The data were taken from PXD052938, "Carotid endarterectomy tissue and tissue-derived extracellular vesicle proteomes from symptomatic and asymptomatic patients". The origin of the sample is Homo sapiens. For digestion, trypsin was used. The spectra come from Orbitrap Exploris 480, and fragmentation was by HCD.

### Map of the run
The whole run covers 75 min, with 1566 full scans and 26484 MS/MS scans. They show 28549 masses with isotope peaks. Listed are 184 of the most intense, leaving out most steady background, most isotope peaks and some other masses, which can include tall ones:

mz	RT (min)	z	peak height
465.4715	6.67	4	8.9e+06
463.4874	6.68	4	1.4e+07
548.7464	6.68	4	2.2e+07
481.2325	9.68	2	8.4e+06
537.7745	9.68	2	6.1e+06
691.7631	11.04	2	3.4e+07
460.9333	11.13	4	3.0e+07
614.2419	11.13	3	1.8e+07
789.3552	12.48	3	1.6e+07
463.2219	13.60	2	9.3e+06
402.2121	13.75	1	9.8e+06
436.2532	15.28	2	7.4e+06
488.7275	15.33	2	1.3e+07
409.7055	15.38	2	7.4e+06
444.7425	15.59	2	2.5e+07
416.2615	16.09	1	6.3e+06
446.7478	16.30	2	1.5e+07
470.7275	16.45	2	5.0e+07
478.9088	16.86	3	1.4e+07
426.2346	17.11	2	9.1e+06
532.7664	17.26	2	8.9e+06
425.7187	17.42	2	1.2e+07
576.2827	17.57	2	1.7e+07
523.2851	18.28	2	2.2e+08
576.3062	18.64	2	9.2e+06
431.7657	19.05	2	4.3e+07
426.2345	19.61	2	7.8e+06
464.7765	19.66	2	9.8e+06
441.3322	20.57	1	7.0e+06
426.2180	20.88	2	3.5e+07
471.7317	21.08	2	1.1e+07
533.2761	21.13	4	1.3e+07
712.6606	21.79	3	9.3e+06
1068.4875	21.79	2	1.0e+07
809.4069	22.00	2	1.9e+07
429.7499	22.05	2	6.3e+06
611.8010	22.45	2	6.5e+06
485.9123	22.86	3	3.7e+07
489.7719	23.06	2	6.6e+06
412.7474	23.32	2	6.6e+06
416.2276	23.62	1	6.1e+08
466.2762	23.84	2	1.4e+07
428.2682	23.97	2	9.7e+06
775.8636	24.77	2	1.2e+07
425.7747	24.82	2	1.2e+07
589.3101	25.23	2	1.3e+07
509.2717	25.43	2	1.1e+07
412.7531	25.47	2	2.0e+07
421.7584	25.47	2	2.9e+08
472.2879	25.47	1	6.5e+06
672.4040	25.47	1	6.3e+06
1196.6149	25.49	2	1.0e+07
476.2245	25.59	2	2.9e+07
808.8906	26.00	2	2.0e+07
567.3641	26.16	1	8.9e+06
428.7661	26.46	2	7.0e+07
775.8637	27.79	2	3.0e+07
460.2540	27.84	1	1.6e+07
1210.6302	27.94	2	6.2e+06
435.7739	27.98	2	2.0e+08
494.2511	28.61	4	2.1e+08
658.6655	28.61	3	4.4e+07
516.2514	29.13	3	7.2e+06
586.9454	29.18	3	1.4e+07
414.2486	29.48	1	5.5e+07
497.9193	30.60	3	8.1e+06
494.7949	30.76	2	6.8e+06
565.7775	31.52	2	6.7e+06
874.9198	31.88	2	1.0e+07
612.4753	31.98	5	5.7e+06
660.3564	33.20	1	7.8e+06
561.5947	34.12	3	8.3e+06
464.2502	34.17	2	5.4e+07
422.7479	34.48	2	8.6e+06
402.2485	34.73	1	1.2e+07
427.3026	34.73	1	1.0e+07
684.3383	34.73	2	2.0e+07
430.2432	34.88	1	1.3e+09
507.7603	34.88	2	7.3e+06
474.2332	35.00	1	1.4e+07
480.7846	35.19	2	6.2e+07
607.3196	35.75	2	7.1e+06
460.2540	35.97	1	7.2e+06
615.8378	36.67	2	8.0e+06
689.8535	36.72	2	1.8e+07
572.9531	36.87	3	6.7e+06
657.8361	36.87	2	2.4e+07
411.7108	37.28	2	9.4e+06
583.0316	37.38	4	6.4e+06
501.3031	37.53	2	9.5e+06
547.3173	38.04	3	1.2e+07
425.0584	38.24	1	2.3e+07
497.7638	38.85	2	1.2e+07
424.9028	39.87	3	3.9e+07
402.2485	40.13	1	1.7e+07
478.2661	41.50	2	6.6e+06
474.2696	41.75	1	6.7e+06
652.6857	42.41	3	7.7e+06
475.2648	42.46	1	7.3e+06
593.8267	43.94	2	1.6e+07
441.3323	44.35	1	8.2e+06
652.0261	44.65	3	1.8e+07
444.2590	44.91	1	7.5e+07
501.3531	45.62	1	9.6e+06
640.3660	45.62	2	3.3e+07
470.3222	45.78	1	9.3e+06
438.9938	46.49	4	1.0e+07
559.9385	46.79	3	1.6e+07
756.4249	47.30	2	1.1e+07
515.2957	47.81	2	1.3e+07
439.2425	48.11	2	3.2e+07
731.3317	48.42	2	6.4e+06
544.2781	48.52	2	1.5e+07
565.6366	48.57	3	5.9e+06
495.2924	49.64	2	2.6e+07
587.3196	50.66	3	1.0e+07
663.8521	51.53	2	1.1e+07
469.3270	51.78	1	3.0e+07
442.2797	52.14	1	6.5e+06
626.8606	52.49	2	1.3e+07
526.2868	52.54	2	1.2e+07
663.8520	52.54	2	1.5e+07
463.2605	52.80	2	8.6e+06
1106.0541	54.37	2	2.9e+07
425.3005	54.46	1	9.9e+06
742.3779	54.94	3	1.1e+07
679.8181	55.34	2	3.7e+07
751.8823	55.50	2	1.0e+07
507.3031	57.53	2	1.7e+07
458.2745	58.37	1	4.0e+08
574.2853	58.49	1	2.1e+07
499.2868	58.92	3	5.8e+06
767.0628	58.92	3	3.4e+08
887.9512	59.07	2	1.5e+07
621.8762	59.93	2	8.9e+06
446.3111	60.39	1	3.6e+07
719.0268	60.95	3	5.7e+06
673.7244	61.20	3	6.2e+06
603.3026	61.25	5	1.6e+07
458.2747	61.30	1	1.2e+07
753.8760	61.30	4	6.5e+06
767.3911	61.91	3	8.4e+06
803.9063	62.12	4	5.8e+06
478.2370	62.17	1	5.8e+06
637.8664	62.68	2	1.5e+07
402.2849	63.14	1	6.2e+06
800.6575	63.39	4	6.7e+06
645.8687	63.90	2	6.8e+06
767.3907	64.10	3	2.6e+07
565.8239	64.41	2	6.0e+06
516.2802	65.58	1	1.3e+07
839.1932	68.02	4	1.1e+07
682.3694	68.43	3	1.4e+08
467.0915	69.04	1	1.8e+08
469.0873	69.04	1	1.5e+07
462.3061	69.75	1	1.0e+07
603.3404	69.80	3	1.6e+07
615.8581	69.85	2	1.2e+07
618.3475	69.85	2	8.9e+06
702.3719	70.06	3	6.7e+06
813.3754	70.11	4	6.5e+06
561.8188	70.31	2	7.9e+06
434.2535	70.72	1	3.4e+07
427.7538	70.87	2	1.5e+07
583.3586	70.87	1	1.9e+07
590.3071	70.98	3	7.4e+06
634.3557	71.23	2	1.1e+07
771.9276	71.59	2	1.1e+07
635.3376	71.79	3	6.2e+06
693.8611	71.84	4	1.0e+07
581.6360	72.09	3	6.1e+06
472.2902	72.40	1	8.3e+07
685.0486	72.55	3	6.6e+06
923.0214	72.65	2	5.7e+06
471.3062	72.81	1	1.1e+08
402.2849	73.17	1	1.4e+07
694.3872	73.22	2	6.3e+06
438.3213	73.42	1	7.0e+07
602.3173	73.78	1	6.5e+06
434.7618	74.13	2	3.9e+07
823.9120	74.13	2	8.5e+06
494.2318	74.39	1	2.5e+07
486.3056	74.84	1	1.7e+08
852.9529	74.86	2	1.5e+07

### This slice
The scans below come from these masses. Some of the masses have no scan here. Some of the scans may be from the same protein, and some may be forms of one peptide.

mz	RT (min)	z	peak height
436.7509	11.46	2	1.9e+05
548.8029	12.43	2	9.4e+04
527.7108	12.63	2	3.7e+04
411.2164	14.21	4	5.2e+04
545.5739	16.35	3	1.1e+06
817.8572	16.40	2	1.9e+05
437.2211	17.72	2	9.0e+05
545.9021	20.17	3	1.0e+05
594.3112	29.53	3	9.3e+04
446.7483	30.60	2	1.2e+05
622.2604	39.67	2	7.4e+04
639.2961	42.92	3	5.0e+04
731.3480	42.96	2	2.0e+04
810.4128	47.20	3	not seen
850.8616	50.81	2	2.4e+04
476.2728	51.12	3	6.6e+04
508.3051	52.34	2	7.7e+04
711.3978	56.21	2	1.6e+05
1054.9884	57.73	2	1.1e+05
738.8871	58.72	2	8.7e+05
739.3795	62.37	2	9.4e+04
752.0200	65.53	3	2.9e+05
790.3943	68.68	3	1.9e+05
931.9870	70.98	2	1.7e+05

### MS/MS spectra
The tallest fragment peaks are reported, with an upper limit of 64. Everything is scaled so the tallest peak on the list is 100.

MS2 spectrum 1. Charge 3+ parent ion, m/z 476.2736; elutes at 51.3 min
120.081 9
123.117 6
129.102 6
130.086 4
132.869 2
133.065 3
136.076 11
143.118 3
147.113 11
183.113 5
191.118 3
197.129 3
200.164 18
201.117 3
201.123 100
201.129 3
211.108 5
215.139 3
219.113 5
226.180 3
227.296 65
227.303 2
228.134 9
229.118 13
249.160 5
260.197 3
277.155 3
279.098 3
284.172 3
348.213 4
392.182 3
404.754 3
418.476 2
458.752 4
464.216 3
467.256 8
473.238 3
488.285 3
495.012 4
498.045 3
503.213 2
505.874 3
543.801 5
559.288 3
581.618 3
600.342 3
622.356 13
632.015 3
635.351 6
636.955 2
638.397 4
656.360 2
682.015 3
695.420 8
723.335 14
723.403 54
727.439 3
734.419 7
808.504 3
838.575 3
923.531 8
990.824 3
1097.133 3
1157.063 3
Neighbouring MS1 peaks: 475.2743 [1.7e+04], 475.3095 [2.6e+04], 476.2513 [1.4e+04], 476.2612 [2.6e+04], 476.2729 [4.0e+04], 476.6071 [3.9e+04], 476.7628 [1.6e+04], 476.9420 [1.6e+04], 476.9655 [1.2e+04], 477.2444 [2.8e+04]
Labelled peaks: 147.113 is y1+ | 284.172 is y2+ | 638.397 is y5+ | 695.420 is y6+ | 348.213 is y6++ | 808.504 is y7+ | 404.754 is y7++ | 923.531 is y8+ | 543.801 is y9++ | 600.342 is y10++ | 228.134 is b2+ | 129.102 is y1-H2O+ | 130.086 is y1-NH3+ | 211.108 is b2-NH3+ | 136.076 is imm(Y)
Putative peptide: VQLYDLGLQIHK
Confidence: 99%
Protein: Lipopolysaccharide-binding protein (LBP, P18428)

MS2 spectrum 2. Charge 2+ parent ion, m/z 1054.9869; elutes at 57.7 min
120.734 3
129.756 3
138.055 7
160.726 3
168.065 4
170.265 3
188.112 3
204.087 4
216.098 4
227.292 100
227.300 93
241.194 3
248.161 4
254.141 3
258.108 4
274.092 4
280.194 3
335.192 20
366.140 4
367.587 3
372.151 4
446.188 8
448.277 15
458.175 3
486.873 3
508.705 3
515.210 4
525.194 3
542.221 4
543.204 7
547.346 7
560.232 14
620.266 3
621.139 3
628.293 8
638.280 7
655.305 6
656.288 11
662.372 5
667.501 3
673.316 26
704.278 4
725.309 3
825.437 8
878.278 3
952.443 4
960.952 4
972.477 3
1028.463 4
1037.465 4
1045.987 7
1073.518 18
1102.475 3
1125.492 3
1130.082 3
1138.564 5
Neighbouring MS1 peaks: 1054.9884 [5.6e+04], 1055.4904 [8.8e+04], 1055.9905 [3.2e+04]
Labelled peaks: 248.161 is y2+ | 335.192 is y3+ | 448.277 is y4+ | 547.346 is y5+ | 662.372 is y6+ | 825.437 is y7+ | 972.477 is y8+ | 1073.518 is y9+ | 960.952 is y16++ | 446.188 is b4+ | 560.232 is b5+ | 673.316 is b6+ | 1138.564 is y10-CH4SO+ | 952.443 is y16-NH3++ | 542.221 is b5-H2O+ | 543.204 is b5-NH3+ | 655.305 is b6-H2O+ | 656.288 is b6-NH3+ | 1045.987 is prec-H2O++ | 372.151 is internal QEN
Putative peptide: TSQENISFETM[Oxidation]YDVLSTK
Confidence: 99%
Protein: Acid ceramidase (ASAH1, Q13510)

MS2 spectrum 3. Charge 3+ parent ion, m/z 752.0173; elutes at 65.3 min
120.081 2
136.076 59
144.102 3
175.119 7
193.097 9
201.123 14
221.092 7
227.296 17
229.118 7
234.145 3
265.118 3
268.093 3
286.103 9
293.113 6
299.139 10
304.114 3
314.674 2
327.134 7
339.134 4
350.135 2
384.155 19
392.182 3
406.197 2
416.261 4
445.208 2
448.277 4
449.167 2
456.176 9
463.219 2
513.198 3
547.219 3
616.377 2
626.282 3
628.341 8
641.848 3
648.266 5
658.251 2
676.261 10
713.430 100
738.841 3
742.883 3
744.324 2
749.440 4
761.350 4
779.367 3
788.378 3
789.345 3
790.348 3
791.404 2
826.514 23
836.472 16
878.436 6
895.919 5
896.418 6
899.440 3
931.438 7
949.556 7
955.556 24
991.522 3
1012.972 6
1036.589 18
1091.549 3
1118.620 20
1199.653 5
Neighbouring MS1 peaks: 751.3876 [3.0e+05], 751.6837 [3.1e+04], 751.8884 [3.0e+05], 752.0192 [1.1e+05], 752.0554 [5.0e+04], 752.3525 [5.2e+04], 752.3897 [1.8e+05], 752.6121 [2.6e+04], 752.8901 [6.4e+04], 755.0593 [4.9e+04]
Labelled peaks: no ion series assigned
Putative peptide: not identified
Part of the spectrum fits: GYYYEIPSIGAIR [z=2] - 175.119 is y1+ | 221.092 is b2+ | 384.155 is b3+ | 416.261 is y4+ | 547.219 is b4+ | 616.377 is y6+ | 676.261 is b5+ | 713.430 is y7+ | 789.345 is b6+ | 826.514 is y8+ | 955.556 is y9+ | 1118.620 is y10+

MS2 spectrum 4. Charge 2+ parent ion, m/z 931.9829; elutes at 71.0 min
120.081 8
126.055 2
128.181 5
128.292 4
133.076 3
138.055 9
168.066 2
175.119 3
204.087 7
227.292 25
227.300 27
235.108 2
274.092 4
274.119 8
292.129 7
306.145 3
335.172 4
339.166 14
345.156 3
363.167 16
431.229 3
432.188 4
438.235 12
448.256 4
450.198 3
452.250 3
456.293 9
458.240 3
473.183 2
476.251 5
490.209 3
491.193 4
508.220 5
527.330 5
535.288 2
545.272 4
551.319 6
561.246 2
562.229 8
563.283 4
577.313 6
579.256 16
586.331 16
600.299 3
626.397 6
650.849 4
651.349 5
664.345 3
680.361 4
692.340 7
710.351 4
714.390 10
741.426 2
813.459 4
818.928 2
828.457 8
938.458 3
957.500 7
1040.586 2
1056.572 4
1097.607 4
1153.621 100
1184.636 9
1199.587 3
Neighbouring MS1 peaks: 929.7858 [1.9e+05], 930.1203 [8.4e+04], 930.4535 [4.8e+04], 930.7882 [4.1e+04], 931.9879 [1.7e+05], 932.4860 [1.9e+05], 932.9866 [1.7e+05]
Labelled peaks: 175.119 is y1+ | 456.293 is y4+ | 527.330 is y5+ | 626.397 is y6+ | 741.426 is y7+ | 828.457 is y8+ | 957.500 is y9+ | 1056.572 is y10+ | 1153.621 is y11+ | 577.313 is y11++ | 650.849 is y12++ | 292.129 is b3+ | 363.167 is b4+ | 476.251 is b5+ | 563.283 is b6+ | 710.351 is b7+ | 274.119 is b3-H2O+ | 345.156 is b4-H2O+ | 458.240 is b5-H2O+ | 545.272 is b6-H2O+ | 692.340 is b7-H2O+ | 335.172 is a4+ | 448.256 is a5+ | 535.288 is a6+ | 235.108 is internal SF | 306.145 is internal SFA | 431.229 is internal SFPV | 120.081 is imm(F) | 651.349 is y12++ iso1
Putative peptide: GSFALSFPVESDVAPIAR
Confidence: 99%
Protein: Pregnancy zone protein (PZP, P20742)

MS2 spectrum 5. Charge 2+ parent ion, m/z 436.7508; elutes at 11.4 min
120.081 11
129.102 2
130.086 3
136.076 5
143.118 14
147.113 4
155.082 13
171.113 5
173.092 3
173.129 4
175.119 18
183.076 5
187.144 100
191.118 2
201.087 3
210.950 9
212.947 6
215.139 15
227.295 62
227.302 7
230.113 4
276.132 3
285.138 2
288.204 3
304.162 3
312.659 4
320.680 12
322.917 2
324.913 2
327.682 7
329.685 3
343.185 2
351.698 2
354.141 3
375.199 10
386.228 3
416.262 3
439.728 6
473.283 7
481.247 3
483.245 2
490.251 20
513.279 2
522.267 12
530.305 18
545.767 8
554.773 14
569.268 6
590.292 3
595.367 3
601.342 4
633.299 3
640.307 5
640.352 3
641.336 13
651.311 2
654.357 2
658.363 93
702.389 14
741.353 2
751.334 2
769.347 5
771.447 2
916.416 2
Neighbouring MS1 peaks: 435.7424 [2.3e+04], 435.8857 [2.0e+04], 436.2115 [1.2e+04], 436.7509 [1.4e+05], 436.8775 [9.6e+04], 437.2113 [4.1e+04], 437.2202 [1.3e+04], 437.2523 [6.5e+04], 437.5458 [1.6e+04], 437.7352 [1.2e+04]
Labelled peaks: 175.119 is y1+ | 288.204 is y2+ | 416.262 is y3+ | 530.305 is y4+ | 658.363 is y5+ | 329.685 is y5++ | 771.447 is y6+ | 386.228 is y6++ | 215.139 is b2+ | 513.279 is y4-NH3+ | 641.336 is y5-NH3+ | 187.144 is a2+
Putative peptide: TIQNQLR
Confidence: 99%
Protein: Integrin alpha-M (ITGAM, P11215)

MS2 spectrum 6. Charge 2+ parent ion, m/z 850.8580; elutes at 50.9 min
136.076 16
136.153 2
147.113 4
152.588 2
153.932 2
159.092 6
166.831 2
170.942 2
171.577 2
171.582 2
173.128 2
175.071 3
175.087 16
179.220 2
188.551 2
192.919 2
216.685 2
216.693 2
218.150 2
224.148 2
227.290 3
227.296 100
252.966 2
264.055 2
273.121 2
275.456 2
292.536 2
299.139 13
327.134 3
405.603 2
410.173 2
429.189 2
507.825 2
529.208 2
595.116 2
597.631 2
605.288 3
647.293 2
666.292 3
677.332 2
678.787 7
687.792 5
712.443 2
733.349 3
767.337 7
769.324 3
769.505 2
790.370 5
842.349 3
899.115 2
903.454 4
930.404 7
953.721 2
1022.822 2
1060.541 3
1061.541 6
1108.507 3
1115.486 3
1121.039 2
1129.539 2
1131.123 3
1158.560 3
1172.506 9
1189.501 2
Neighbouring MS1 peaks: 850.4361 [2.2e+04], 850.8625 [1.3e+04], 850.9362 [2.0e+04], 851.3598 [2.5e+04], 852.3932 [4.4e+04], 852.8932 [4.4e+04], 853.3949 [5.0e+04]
Labelled peaks: 147.113 is y1+ | 218.150 is y2+ | 666.292 is y5+ | 767.337 is y6+ | 930.404 is y7+ | 1115.486 is y9+ | 1172.506 is y10+ | 687.792 is y11++ | 769.324 is y12++ | 327.134 is b2+ | 529.208 is b3+ | 1108.507 is y10-CH4SO+ | 678.787 is y11-H2O++ | 299.139 is a2+ | 842.349 is prec-NH3++ | 136.076 is imm(Y) | 159.092 is imm(W)
Putative peptide: YYW[Oxidation]GGQYTWDM[Oxidation]AK
Confidence: 80%
Lower-ranked matches: YYW[Oxidation]GGQYTW[Oxidation]DMAK (10%)
The peaks do not settle the modification site.
Protein: Fibrinogen beta chain (FGB, P02675)

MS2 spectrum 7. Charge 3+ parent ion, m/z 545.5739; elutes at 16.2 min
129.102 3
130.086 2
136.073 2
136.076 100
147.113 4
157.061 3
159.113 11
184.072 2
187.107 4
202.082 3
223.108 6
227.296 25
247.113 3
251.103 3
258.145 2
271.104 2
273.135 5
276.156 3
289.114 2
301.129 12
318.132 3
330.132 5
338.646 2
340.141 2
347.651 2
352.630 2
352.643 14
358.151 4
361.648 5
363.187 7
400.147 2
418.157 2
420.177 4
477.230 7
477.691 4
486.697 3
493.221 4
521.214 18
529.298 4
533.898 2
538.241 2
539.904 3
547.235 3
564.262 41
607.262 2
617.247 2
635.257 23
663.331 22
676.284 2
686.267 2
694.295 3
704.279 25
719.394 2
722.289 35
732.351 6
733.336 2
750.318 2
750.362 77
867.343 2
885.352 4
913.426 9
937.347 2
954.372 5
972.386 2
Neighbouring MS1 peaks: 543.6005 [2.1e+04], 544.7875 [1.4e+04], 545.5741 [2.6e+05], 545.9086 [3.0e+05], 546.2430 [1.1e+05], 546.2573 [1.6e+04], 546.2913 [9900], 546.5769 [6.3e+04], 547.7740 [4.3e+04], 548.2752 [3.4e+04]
Labelled peaks: 147.113 is y1+ | 276.156 is y2+ | 363.187 is y3+ | 477.230 is y4+ | 564.262 is y5+ | 663.331 is y6+ | 750.362 is y7+ | 913.426 is y8+ | 301.129 is b2+ | 358.151 is b3+ | 521.214 is b4+ | 635.257 is b5+ | 318.132 is b5++ | 722.289 is b6+ | 361.648 is b6++ | 885.352 is b7+ | 972.386 is b8+ | 486.697 is b8++ | 129.102 is y1-H2O+ | 130.086 is y1-NH3+ | 258.145 is y2-H2O+ | 547.235 is y5-NH3+ | 732.351 is y7-H2O+ | 733.336 is y7-NH3+ | 340.141 is b3-H2O+ | 617.247 is b5-H2O+ | 704.279 is b6-H2O+ | 352.643 is b6-H2O++ | 867.343 is b7-H2O+ | 954.372 is b8-H2O+ | 477.691 is b8-H2O++ | 273.135 is a2+ | 493.221 is a4+ | 607.262 is a5+ | 694.295 is a6+ | 539.904 is prec-NH3+++ | 159.113 is internal SV-CO | 184.072 is internal NS-H2O | 187.107 is internal SV | 202.082 is internal NS | 223.108 is internal SY-CO | 251.103 is internal SY | 271.104 is internal SNS-H2O | 289.114 is internal SNS | 418.157 is internal SNSE | 136.076 is imm(Y)
Putative peptide: HYGYNSYSVSNSEK
Confidence: 99%
Protein: Cathepsin B (CTSB, P07858)

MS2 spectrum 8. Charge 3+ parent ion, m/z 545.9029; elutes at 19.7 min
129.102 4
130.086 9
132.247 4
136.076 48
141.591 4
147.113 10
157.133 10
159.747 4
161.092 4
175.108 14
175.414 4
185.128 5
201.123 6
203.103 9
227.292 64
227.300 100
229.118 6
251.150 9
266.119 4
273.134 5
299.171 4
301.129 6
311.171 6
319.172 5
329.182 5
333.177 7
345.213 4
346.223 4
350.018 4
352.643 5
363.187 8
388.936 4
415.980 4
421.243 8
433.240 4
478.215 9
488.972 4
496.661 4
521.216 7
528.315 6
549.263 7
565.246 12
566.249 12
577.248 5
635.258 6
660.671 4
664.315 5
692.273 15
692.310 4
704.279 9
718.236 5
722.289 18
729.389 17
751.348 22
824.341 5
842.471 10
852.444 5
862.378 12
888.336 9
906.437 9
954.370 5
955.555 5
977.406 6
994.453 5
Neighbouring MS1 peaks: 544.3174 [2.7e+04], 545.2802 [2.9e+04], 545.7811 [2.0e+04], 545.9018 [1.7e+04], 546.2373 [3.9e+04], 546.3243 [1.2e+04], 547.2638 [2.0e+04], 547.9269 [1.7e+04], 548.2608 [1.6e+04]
Against scan 7, this peptide measures about 0.99 Da heavier. Shared peaks include scan 7's b2+, b4+, b5+, b6+, y1+ and y3+. Moved by the same mass: that scan's y4+ to 478.215, y5+ to 565.246, y6+ to 664.315, y7+ to 751.348.
Labelled peaks: 147.113 is y1+ | 363.187 is y3+ | 478.215 is y4+ | 565.246 is y5+ | 664.315 is y6+ | 751.348 is y7+ | 301.129 is b2+ | 521.216 is b4+ | 635.258 is b5+ | 722.289 is b6+ | 129.102 is y1-H2O+ | 130.086 is y1-NH3+ | 704.279 is b6-H2O+ | 352.643 is b6-H2O++ | 954.370 is b8-H2O+ | 273.134 is a2+ | 136.076 is imm(Y)
Putative peptide: HYGYNSYSVSN[Deamidated]SEK
Confidence: 99%
Protein: Cathepsin B (CTSB, P07858)

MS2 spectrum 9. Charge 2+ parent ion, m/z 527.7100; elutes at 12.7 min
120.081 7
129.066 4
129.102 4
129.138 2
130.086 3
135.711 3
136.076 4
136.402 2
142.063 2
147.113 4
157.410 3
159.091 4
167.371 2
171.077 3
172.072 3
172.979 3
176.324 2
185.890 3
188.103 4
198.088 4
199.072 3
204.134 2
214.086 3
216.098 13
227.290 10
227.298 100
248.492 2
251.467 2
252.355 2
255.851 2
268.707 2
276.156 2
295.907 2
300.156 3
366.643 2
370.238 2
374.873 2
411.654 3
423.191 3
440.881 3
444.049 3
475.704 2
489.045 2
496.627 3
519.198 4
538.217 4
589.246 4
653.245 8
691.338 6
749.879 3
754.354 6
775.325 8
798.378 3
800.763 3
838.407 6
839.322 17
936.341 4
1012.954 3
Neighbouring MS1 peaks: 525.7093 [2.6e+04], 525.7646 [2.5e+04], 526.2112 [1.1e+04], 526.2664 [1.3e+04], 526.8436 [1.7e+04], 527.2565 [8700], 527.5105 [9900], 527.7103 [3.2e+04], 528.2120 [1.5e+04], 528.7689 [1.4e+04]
Labelled peaks: 147.113 is y1+ | 276.156 is y2+ | 423.191 is y3+ | 538.217 is y4+ | 653.245 is y5+ | 839.322 is y6+ | 216.098 is b2+ | 129.102 is y1-H2O+ | 130.086 is y1-NH3+ | 589.246 is y5-CH4SO+ | 775.325 is y6-CH4SO+ | 411.654 is y6-NH3++ | 936.341 is y7-NH3+ | 198.088 is b2-H2O+ | 199.072 is b2-NH3+ | 188.103 is a2+ | 519.198 is prec-NH3++ | 159.091 is imm(W)
Putative peptide: TNWDDM[Oxidation]EK
Confidence: 99%
Protein: Actin, cytoplasmic 2 (ACTG1, P63261) (or a close relative)

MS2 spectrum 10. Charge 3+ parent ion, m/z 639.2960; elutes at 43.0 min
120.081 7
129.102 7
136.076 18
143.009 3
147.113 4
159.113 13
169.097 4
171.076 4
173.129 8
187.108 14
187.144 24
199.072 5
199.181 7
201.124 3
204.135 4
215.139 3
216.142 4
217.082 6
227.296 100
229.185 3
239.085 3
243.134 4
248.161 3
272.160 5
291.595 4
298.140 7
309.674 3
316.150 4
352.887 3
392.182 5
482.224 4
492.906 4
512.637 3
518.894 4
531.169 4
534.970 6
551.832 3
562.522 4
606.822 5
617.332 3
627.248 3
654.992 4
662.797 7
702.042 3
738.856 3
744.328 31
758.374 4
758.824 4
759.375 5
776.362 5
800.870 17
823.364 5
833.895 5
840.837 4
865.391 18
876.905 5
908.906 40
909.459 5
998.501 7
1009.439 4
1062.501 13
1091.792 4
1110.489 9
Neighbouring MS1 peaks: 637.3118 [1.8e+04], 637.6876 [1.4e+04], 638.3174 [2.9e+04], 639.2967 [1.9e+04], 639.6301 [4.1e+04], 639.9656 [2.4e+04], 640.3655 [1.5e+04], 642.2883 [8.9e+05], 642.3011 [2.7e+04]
Labelled peaks: 147.113 is y1+ | 823.364 is y6+ | 1009.439 is y7+ | 1110.489 is y8+ | 662.797 is y10++ | 744.328 is y11++ | 800.870 is y12++ | 865.391 is y13++ | 908.906 is y14++ | 187.108 is b2+ | 316.150 is b3+ | 129.102 is y1-H2O+ | 876.905 is y14-CH4SO++ | 169.097 is b2-H2O+ | 298.140 is b3-H2O+ | 159.113 is a2+ | 392.182 is internal LYD | 136.076 is imm(Y)
Putative peptide: VSELYDVTWEEM[Oxidation]RDK
Confidence: 99%
Protein: ER membrane protein complex subunit 2 (EMC2, Q15006)

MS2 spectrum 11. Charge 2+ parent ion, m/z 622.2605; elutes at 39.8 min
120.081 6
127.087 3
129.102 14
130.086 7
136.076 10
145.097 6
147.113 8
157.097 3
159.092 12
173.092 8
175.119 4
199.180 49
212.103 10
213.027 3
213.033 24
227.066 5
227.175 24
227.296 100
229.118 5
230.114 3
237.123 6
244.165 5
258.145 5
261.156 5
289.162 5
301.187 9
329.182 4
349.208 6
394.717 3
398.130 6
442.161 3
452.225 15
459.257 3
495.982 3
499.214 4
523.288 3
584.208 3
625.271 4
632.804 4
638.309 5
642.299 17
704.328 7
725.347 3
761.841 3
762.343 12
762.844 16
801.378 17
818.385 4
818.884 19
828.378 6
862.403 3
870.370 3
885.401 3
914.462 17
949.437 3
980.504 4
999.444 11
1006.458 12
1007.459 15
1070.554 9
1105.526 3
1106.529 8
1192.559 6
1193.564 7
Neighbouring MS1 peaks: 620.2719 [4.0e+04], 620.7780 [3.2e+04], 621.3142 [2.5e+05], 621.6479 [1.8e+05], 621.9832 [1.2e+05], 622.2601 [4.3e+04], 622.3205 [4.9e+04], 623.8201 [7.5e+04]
Labelled peaks: 175.119 is y1+ | 289.162 is y2+ | 452.225 is y3+ | 642.299 is y4+ | 828.378 is y5+ | 885.401 is y6+ | 999.444 is y8+ | 625.271 is y4-NH3+ | 227.066 is b2-H2O+ | 398.130 is b5-H2O+ | 584.208 is b6-H2O+ | 136.076 is imm(Y) | 159.092 is imm(W)
Putative peptide: EDGGGWW[Trp->Kynurenin]YNR
Confidence: 90%
Protein: Fibrinogen beta chain (FGB, P02675)

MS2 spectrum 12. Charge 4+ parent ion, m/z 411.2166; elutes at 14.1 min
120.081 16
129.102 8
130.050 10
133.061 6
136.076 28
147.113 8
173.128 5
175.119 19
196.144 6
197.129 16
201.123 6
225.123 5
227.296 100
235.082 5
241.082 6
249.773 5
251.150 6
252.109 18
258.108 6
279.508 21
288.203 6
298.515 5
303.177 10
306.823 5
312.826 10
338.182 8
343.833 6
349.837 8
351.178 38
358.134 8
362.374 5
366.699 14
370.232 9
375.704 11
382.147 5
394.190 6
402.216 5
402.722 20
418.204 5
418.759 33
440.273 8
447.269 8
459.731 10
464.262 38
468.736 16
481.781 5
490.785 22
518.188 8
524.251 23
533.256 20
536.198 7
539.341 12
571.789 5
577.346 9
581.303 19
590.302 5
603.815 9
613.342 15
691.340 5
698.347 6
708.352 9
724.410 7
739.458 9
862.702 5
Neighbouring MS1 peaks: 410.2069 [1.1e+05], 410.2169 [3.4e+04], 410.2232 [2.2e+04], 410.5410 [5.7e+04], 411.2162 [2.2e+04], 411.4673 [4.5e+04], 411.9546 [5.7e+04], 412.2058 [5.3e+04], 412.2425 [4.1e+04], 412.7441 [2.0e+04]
Labelled peaks: 175.119 is y1+ | 288.203 is y2+ | 613.342 is y5+ | 375.704 is y6++ | 468.736 is y8++ | 312.826 is y8+++ | 533.256 is y9++ | 252.109 is b2+ | 351.178 is b3+ | 464.262 is b4+ | 577.346 is b5+ | 366.699 is y6-H2O++ | 402.216 is y7-H2O++ | 459.731 is y8-H2O++ | 524.251 is y9-H2O++ | 235.082 is b2-NH3+
Putative peptide: NHVLLEDAHSHTLR
Confidence: 99%
Protein: Sialoadhesin (SIGLEC1, Q9BZZ2)

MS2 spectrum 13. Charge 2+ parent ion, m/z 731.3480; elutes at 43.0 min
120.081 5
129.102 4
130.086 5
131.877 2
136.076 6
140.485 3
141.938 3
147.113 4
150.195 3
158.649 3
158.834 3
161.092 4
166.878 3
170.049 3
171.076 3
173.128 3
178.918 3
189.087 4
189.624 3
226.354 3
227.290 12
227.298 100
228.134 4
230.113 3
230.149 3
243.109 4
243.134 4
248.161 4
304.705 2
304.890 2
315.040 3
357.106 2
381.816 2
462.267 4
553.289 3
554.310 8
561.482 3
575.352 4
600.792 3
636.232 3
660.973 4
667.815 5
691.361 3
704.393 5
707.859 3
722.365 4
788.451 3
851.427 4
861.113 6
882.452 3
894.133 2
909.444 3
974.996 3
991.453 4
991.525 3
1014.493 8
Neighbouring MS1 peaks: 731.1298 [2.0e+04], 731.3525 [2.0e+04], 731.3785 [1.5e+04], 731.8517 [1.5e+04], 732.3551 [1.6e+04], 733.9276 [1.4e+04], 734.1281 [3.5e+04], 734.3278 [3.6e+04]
Labelled peaks: 462.267 is y4+ | 575.352 is y5+ | 704.393 is y6+ | 851.427 is y7+ | 1014.493 is y8+ | 189.087 is b2+ | 171.076 is b2-H2O+ | 161.092 is a2+ | 136.076 is imm(Y)
Putative peptide: STSTAYM[Oxidation]ELSSLR
Confidence: 90%
Protein: Immunoglobulin heavy variable 1-69D (IGHV1-69D, A0A0B4J2H0) (or a close relative)

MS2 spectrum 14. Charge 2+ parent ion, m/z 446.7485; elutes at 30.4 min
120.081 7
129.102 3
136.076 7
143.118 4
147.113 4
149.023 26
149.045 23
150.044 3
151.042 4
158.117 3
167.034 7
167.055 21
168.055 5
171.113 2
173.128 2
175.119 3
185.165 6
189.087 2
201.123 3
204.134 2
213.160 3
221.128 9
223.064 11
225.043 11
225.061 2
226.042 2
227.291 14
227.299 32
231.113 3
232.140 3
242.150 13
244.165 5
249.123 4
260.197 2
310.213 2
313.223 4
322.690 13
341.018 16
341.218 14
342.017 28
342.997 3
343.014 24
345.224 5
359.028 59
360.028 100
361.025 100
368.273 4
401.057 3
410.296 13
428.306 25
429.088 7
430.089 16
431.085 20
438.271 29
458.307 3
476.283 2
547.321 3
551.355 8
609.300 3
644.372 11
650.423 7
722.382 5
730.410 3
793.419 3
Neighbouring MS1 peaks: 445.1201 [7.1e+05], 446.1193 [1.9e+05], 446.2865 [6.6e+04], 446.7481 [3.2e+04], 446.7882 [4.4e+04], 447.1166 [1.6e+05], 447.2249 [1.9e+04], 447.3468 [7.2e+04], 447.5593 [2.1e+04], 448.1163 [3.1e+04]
Labelled peaks: 147.113 is y1+ | 609.300 is y5+ | 722.382 is y6+ | 793.419 is y7+ | 171.113 is b2+ | 341.218 is b4+ | 129.102 is y1-H2O+ | 143.118 is a2+ | 313.223 is a4+
Putative peptide: VALGNTW[Trp->Kynurenin]K
Confidence: 35%
Lower-ranked matches: TFPALSTR (15%); something else (50%)
Different peptides fit this precursor.
Protein: Structural maintenance of chromosomes protein 2 (SMC2, O95347), if the peptide is right

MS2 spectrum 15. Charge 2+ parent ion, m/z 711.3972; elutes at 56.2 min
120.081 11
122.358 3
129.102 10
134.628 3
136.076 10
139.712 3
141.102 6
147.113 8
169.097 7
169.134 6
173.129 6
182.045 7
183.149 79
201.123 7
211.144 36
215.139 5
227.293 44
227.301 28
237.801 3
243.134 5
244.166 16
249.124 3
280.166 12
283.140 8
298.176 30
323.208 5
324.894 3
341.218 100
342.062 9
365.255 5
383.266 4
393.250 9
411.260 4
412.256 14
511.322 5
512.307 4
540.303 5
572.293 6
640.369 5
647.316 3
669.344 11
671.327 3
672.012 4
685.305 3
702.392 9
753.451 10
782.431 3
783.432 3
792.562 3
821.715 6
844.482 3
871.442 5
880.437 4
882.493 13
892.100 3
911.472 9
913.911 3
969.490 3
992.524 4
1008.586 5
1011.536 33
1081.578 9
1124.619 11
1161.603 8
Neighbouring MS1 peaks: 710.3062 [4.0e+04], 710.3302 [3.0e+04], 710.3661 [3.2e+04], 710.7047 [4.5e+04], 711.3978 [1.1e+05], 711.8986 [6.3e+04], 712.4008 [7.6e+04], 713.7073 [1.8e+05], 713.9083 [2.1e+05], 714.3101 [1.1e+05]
Labelled peaks: 147.113 is y1+ | 244.166 is y2+ | 341.218 is y3+ | 412.256 is y4+ | 511.322 is y5+ | 640.369 is y6+ | 753.451 is y7+ | 882.493 is y8+ | 1011.536 is y9+ | 1124.619 is y10+ | 211.144 is b2+ | 298.176 is b3+ | 411.260 is b4+ | 540.303 is b5+ | 669.344 is b6+ | 782.431 is b7+ | 911.472 is b8+ | 1081.578 is b10+ | 129.102 is y1-H2O+ | 323.208 is y3-H2O+ | 280.166 is b3-H2O+ | 393.250 is b4-H2O+ | 992.524 is b9-H2O+ | 183.149 is a2+ | 383.266 is a4+ | 512.307 is a5+ | 702.392 is prec-H2O++ | 141.102 is internal AP-CO | 169.097 is internal AP | 173.129 is internal LS-CO | 201.123 is internal LS | 215.139 is internal IE-CO | 243.134 is internal IE
Putative peptide: PLSIEEIEVAPPK
Confidence: 99%
Protein: Alcohol dehydrogenase class-3 (ADH5, P11766)

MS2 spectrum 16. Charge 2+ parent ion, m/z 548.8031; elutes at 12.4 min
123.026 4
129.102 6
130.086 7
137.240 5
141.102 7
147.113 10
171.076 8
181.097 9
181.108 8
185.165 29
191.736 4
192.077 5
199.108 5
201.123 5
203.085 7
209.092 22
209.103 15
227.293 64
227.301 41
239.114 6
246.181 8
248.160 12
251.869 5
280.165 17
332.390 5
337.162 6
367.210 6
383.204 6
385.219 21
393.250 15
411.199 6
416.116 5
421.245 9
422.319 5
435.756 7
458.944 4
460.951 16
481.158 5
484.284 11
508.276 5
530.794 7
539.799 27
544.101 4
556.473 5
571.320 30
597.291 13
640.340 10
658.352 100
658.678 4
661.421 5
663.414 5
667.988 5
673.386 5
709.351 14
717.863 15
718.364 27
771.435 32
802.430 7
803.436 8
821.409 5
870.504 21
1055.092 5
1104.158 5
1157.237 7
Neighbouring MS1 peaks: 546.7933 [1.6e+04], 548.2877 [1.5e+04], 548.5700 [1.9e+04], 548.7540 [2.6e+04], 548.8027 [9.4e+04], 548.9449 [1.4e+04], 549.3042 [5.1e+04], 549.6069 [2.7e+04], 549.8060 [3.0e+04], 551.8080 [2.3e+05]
Labelled peaks: 147.113 is y1+ | 248.160 is y2+ | 385.219 is y3+ | 484.284 is y4+ | 571.320 is y5+ | 658.352 is y6+ | 771.435 is y7+ | 870.504 is y8+ | 435.756 is y8++ | 129.102 is y1-H2O+ | 130.086 is y1-NH3+ | 367.210 is y3-H2O+ | 640.340 is y6-H2O+ | 209.092 is b2-H2O+ | 421.245 is b4-H2O+ | 508.276 is b5-H2O+ | 199.108 is a2+ | 539.799 is prec-H2O++ | 201.123 is internal IS | 239.114 is internal HT | 411.199 is internal SSVH
Putative peptide: EPVISSVHTK
Confidence: 99%
Protein: P2X purinoceptor 7 (P2RX7, Q99572)

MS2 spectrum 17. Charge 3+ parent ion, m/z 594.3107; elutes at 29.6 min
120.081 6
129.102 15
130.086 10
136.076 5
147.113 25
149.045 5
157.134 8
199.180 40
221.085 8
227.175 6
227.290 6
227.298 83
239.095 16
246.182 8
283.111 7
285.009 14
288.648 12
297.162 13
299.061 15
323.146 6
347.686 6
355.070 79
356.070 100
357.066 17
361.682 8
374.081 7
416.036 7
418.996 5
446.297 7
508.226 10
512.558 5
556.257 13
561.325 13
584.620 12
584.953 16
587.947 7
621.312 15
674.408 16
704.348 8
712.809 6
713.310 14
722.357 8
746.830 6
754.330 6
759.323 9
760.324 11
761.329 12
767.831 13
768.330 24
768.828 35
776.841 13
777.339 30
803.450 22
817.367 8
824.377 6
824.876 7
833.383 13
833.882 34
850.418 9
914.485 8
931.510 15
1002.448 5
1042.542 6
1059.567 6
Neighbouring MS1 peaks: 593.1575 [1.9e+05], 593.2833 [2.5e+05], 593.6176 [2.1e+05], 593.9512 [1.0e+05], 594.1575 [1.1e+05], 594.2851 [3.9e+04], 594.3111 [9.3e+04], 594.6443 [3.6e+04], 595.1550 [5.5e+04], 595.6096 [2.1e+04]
Labelled peaks: 147.113 is y1+ | 246.182 is y2+ | 446.297 is y4+ | 561.325 is y5+ | 674.408 is y6+ | 803.450 is y7+ | 931.510 is y8+ | 1059.567 is y9+ | 323.146 is b3+ | 508.226 is b5+ | 621.312 is b6+ | 722.357 is b7+ | 361.682 is b7++ | 850.418 is b8+ | 129.102 is y1-H2O+ | 130.086 is y1-NH3+ | 914.485 is y8-NH3+ | 1042.542 is y9-NH3+ | 704.348 is b7-H2O+ | 833.383 is b8-NH3+
Putative peptide: GQHGQITQQELDTVVK
Confidence: 99%
Protein: Protein ERGIC-53 (LMAN1, P49257)

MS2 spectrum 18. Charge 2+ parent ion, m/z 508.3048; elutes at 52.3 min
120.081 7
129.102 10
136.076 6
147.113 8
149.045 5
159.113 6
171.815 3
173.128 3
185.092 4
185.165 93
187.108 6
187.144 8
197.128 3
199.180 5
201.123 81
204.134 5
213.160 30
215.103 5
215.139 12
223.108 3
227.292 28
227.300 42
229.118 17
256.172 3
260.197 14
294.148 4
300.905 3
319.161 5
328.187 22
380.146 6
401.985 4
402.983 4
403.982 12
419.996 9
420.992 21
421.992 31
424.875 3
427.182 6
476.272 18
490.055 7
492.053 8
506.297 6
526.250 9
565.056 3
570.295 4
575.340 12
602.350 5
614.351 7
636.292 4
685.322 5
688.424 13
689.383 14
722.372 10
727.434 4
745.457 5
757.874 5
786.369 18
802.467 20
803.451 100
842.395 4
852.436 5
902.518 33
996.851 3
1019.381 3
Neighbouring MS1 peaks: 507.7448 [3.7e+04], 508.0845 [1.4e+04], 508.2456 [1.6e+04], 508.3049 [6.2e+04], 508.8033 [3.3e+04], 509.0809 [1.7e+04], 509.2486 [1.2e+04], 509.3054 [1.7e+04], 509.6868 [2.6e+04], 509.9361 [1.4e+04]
Labelled peaks: 147.113 is y1+ | 260.197 is y2+ | 476.272 is y4+ | 575.340 is y5+ | 688.424 is y6+ | 803.451 is y7+ | 902.518 is y8+ | 213.160 is b2+ | 328.187 is b3+ | 129.102 is y1-H2O+ | 185.165 is a2+
Putative peptide: IVDLVSELK
Confidence: 99%
Protein: Kallistatin (SERPINA4, P29622)
Further peaks fit a co-eluting peptide: LTLSALVDGK [z=2] - 204.134 is y2+ | 215.139 is b2+ | 319.161 is y3+ | 602.350 is y6+ | 689.383 is y7+ | 802.467 is y8+

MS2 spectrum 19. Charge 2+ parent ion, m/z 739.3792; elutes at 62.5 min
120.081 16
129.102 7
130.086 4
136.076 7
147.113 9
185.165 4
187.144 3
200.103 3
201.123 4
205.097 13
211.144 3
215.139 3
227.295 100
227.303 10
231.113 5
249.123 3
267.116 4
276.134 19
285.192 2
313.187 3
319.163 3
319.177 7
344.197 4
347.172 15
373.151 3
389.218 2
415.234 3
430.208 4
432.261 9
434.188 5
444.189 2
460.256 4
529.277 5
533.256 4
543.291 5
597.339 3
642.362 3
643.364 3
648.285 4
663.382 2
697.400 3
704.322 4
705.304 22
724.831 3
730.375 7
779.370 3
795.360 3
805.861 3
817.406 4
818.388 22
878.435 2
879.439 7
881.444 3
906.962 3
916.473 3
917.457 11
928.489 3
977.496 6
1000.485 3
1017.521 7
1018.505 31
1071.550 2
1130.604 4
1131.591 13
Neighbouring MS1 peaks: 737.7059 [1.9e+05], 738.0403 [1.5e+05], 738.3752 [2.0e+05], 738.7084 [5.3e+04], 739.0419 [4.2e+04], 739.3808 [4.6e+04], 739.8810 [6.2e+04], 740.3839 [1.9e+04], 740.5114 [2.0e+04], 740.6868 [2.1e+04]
Labelled peaks: 147.113 is y1+ | 319.163 is y3+ | 434.188 is y4+ | 533.256 is y5+ | 648.285 is y6+ | 705.304 is y7+ | 818.388 is y8+ | 917.457 is y9+ | 1018.505 is y10+ | 1131.591 is y11+ | 205.097 is b2+ | 276.134 is b3+ | 347.172 is b4+ | 460.256 is b5+ | 129.102 is y1-H2O+ | 130.086 is y1-NH3+ | 1000.485 is y10-H2O+ | 543.291 is b6-H2O+ | 642.362 is b7-H2O+ | 319.177 is a4+ | 432.261 is a5+ | 730.375 is prec-H2O++ | 187.144 is internal LT-CO | 200.103 is internal GAA | 201.123 is internal TV | 215.139 is internal LT | 313.187 is internal GAAL | 120.081 is imm(F)
Putative peptide: FGAALTVLGDVN[Deamidated]GDK
Confidence: 98%
Protein: Integrin alpha-M (ITGAM, P11215) (or a close relative)

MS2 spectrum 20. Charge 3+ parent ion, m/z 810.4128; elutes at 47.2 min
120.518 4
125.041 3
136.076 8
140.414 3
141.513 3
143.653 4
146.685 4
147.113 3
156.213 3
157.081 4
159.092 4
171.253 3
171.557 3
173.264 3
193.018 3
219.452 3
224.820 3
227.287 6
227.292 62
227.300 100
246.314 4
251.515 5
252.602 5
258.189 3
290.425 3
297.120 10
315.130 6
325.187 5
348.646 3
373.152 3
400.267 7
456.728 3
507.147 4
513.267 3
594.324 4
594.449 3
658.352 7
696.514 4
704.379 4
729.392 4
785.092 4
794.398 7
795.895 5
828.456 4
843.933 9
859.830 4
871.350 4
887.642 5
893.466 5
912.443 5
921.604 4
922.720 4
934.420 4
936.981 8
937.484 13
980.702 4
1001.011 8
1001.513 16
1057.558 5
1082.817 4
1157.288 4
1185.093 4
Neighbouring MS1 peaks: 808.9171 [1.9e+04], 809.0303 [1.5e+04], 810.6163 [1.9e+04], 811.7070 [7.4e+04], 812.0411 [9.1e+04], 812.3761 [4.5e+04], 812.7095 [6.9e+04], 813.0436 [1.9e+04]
Labelled peaks: 794.398 is y14++ | 843.933 is y15++ | 893.466 is y16++ | 936.981 is y17++ | 1001.011 is y18++ | 1057.558 is y19++ | 315.130 is b3+ | 297.120 is b3-H2O+ | 136.076 is imm(Y) | 937.484 is y17++ iso1 | 1001.513 is y18++ iso1
Putative peptide: EGQIQSVVTYDLALDSGRPHSR selected as M+1
Confidence: 90%
Protein: Integrin alpha-M (ITGAM, P11215)

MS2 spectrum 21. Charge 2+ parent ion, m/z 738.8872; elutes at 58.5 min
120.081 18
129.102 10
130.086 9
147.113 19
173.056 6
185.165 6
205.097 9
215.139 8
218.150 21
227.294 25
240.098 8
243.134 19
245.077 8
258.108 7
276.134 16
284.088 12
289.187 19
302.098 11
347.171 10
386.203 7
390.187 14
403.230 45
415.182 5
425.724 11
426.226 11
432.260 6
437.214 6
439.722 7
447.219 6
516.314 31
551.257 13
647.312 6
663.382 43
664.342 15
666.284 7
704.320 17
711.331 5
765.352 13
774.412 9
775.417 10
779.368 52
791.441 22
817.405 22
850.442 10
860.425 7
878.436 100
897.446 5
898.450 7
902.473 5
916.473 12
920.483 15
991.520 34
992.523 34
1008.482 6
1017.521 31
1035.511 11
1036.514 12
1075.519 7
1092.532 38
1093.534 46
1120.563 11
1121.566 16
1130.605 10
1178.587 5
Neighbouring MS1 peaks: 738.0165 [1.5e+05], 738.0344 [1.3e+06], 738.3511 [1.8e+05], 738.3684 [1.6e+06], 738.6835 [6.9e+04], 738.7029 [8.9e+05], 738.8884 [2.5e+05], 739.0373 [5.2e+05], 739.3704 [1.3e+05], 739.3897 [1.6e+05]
Compared with scan 19, the neutral mass is about 0.98 Da lighter. The peaks in common include scan 19's b2+, b3+, b4+ and y1+. Shifted by that mass: that scan's y7+ to 704.320, y8+ to 817.405, y9+ to 916.473, y10+ to 1017.521, y11+ to 1130.605.
Labelled peaks: 147.113 is y1+ | 704.320 is y7+ | 817.405 is y8+ | 916.473 is y9+ | 1017.521 is y10+ | 1130.605 is y11+ | 205.097 is b2+ | 276.134 is b3+ | 347.171 is b4+ | 129.102 is y1-H2O+ | 130.086 is y1-NH3+ | 120.081 is imm(F)
Putative peptide: FGAALTVLGDVNGDK
Confidence: 99%
Protein: Integrin alpha-M (ITGAM, P11215) (or a close relative)

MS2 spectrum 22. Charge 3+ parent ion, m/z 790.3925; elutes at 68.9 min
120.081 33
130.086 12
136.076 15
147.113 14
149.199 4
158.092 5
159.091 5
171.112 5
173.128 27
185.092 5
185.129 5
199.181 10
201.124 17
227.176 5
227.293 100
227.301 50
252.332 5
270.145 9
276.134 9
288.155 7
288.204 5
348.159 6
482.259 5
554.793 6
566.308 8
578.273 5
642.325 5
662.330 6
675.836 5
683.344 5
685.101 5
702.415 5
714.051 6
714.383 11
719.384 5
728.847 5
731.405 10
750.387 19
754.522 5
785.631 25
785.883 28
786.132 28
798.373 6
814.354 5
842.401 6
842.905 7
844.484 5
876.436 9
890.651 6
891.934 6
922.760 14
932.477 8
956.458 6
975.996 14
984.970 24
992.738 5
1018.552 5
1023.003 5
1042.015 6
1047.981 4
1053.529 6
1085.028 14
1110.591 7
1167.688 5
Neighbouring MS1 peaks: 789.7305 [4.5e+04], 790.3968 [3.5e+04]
Labelled peaks: 288.204 is y2+ | 642.325 is y10++ | 842.401 is y14++ | 891.934 is y15++ | 956.458 is y16++ | 984.970 is y17++ | 1085.028 is y19++ | 201.124 is b2+ | 288.155 is b3+ | 158.092 is y1-NH3+ | 270.145 is b3-H2O+ | 173.128 is a2+ | 136.076 is imm(Y) | 842.905 is y14++ iso1
Putative peptide: SLSLGEVLDGDRM[Oxidation]AESLYEIR
Confidence: 90%
Protein: Transmembrane 9 superfamily member 1 (TM9SF1, O15321)

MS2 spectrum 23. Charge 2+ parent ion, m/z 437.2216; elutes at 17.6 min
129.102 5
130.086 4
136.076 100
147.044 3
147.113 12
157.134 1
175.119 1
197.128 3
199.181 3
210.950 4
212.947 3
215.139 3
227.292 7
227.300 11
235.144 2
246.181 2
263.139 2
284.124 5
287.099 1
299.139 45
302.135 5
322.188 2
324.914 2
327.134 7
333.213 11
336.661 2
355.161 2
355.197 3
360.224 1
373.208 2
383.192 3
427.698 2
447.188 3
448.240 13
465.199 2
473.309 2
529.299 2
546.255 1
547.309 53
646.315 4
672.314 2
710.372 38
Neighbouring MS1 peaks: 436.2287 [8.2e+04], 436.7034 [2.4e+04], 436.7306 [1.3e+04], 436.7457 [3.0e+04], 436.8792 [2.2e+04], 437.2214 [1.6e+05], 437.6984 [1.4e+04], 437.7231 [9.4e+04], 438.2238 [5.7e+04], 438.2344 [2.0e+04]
Labelled peaks: 147.113 is y1+ | 246.181 is y2+ | 333.213 is y3+ | 448.240 is y4+ | 547.309 is y5+ | 710.372 is y6+ | 327.134 is b2+ | 129.102 is y1-H2O+ | 130.086 is y1-NH3+ | 529.299 is y5-H2O+ | 299.139 is a2+ | 235.144 is internal YV-CO | 263.139 is internal YV | 284.124 is internal VDS-H2O | 302.135 is internal VDS | 465.199 is internal YVDS | 136.076 is imm(Y)
Putative peptide: YYVDSVK
Confidence: 99%
Protein: Immunoglobulin heavy variable 3-7 (IGHV3-7, P01780)

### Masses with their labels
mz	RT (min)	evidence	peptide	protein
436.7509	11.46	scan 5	TIQNQLR	ITGAM
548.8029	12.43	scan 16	EPVISSVHTK	P2RX7
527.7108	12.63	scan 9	TNWDDM[Oxidation]EK	ACTG1 (or a close relative)
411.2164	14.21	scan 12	NHVLLEDAHSHTLR	SIGLEC1
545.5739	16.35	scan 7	HYGYNSYSVSNSEK	CTSB
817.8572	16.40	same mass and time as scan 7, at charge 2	HYGYNSYSVSNSEK	CTSB
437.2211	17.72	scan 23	YYVDSVK	IGHV3-7
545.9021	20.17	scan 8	HYGYNSYSVSN[Deamidated]SEK	CTSB
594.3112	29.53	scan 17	GQHGQITQQELDTVVK	LMAN1
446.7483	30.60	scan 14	VALGNTW[Trp->Kynurenin]K (only a guess)	SMC2, if the peptide is right
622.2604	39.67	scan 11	EDGGGWW[Trp->Kynurenin]YNR	FGB
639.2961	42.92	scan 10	VSELYDVTWEEM[Oxidation]RDK	EMC2
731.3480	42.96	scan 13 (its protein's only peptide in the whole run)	STSTAYM[Oxidation]ELSSLR	IGHV1-69D (or a close relative) (rests on one peptide)
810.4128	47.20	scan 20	EGQIQSVVTYDLALDSGRPHSR selected as M+1	ITGAM
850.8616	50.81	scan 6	YYW[Oxidation]GGQYTWDM[Oxidation]AK (site uncertain)	FGB
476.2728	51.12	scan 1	VQLYDLGLQIHK	LBP
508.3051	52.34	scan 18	IVDLVSELK	SERPINA4
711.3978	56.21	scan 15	PLSIEEIEVAPPK	ADH5
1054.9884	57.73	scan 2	TSQENISFETM[Oxidation]YDVLSTK	ASAH1
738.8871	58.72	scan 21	FGAALTVLGDVNGDK	ITGAM (or a close relative)
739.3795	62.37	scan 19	FGAALTVLGDVN[Deamidated]GDK	ITGAM (or a close relative)
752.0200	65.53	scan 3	unknown	-
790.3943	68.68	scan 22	SLSLGEVLDGDRM[Oxidation]AESLYEIR	TM9SF1
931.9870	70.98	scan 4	GSFALSFPVESDVAPIAR	PZP

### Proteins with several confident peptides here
- Scans 5, 19, 20 and 21: 3 peptides of Integrin alpha-M (ITGAM, P11215). These scans cover residues 323-329, 520-534 and 667-688 of its 1152 residues. 1 of the peptides could also come from a close relative.
- Scans 6 and 11: 2 peptides of Fibrinogen beta chain (FGB, P02675). These scans cover residues 427-436 and 446-458 of its 491 residues.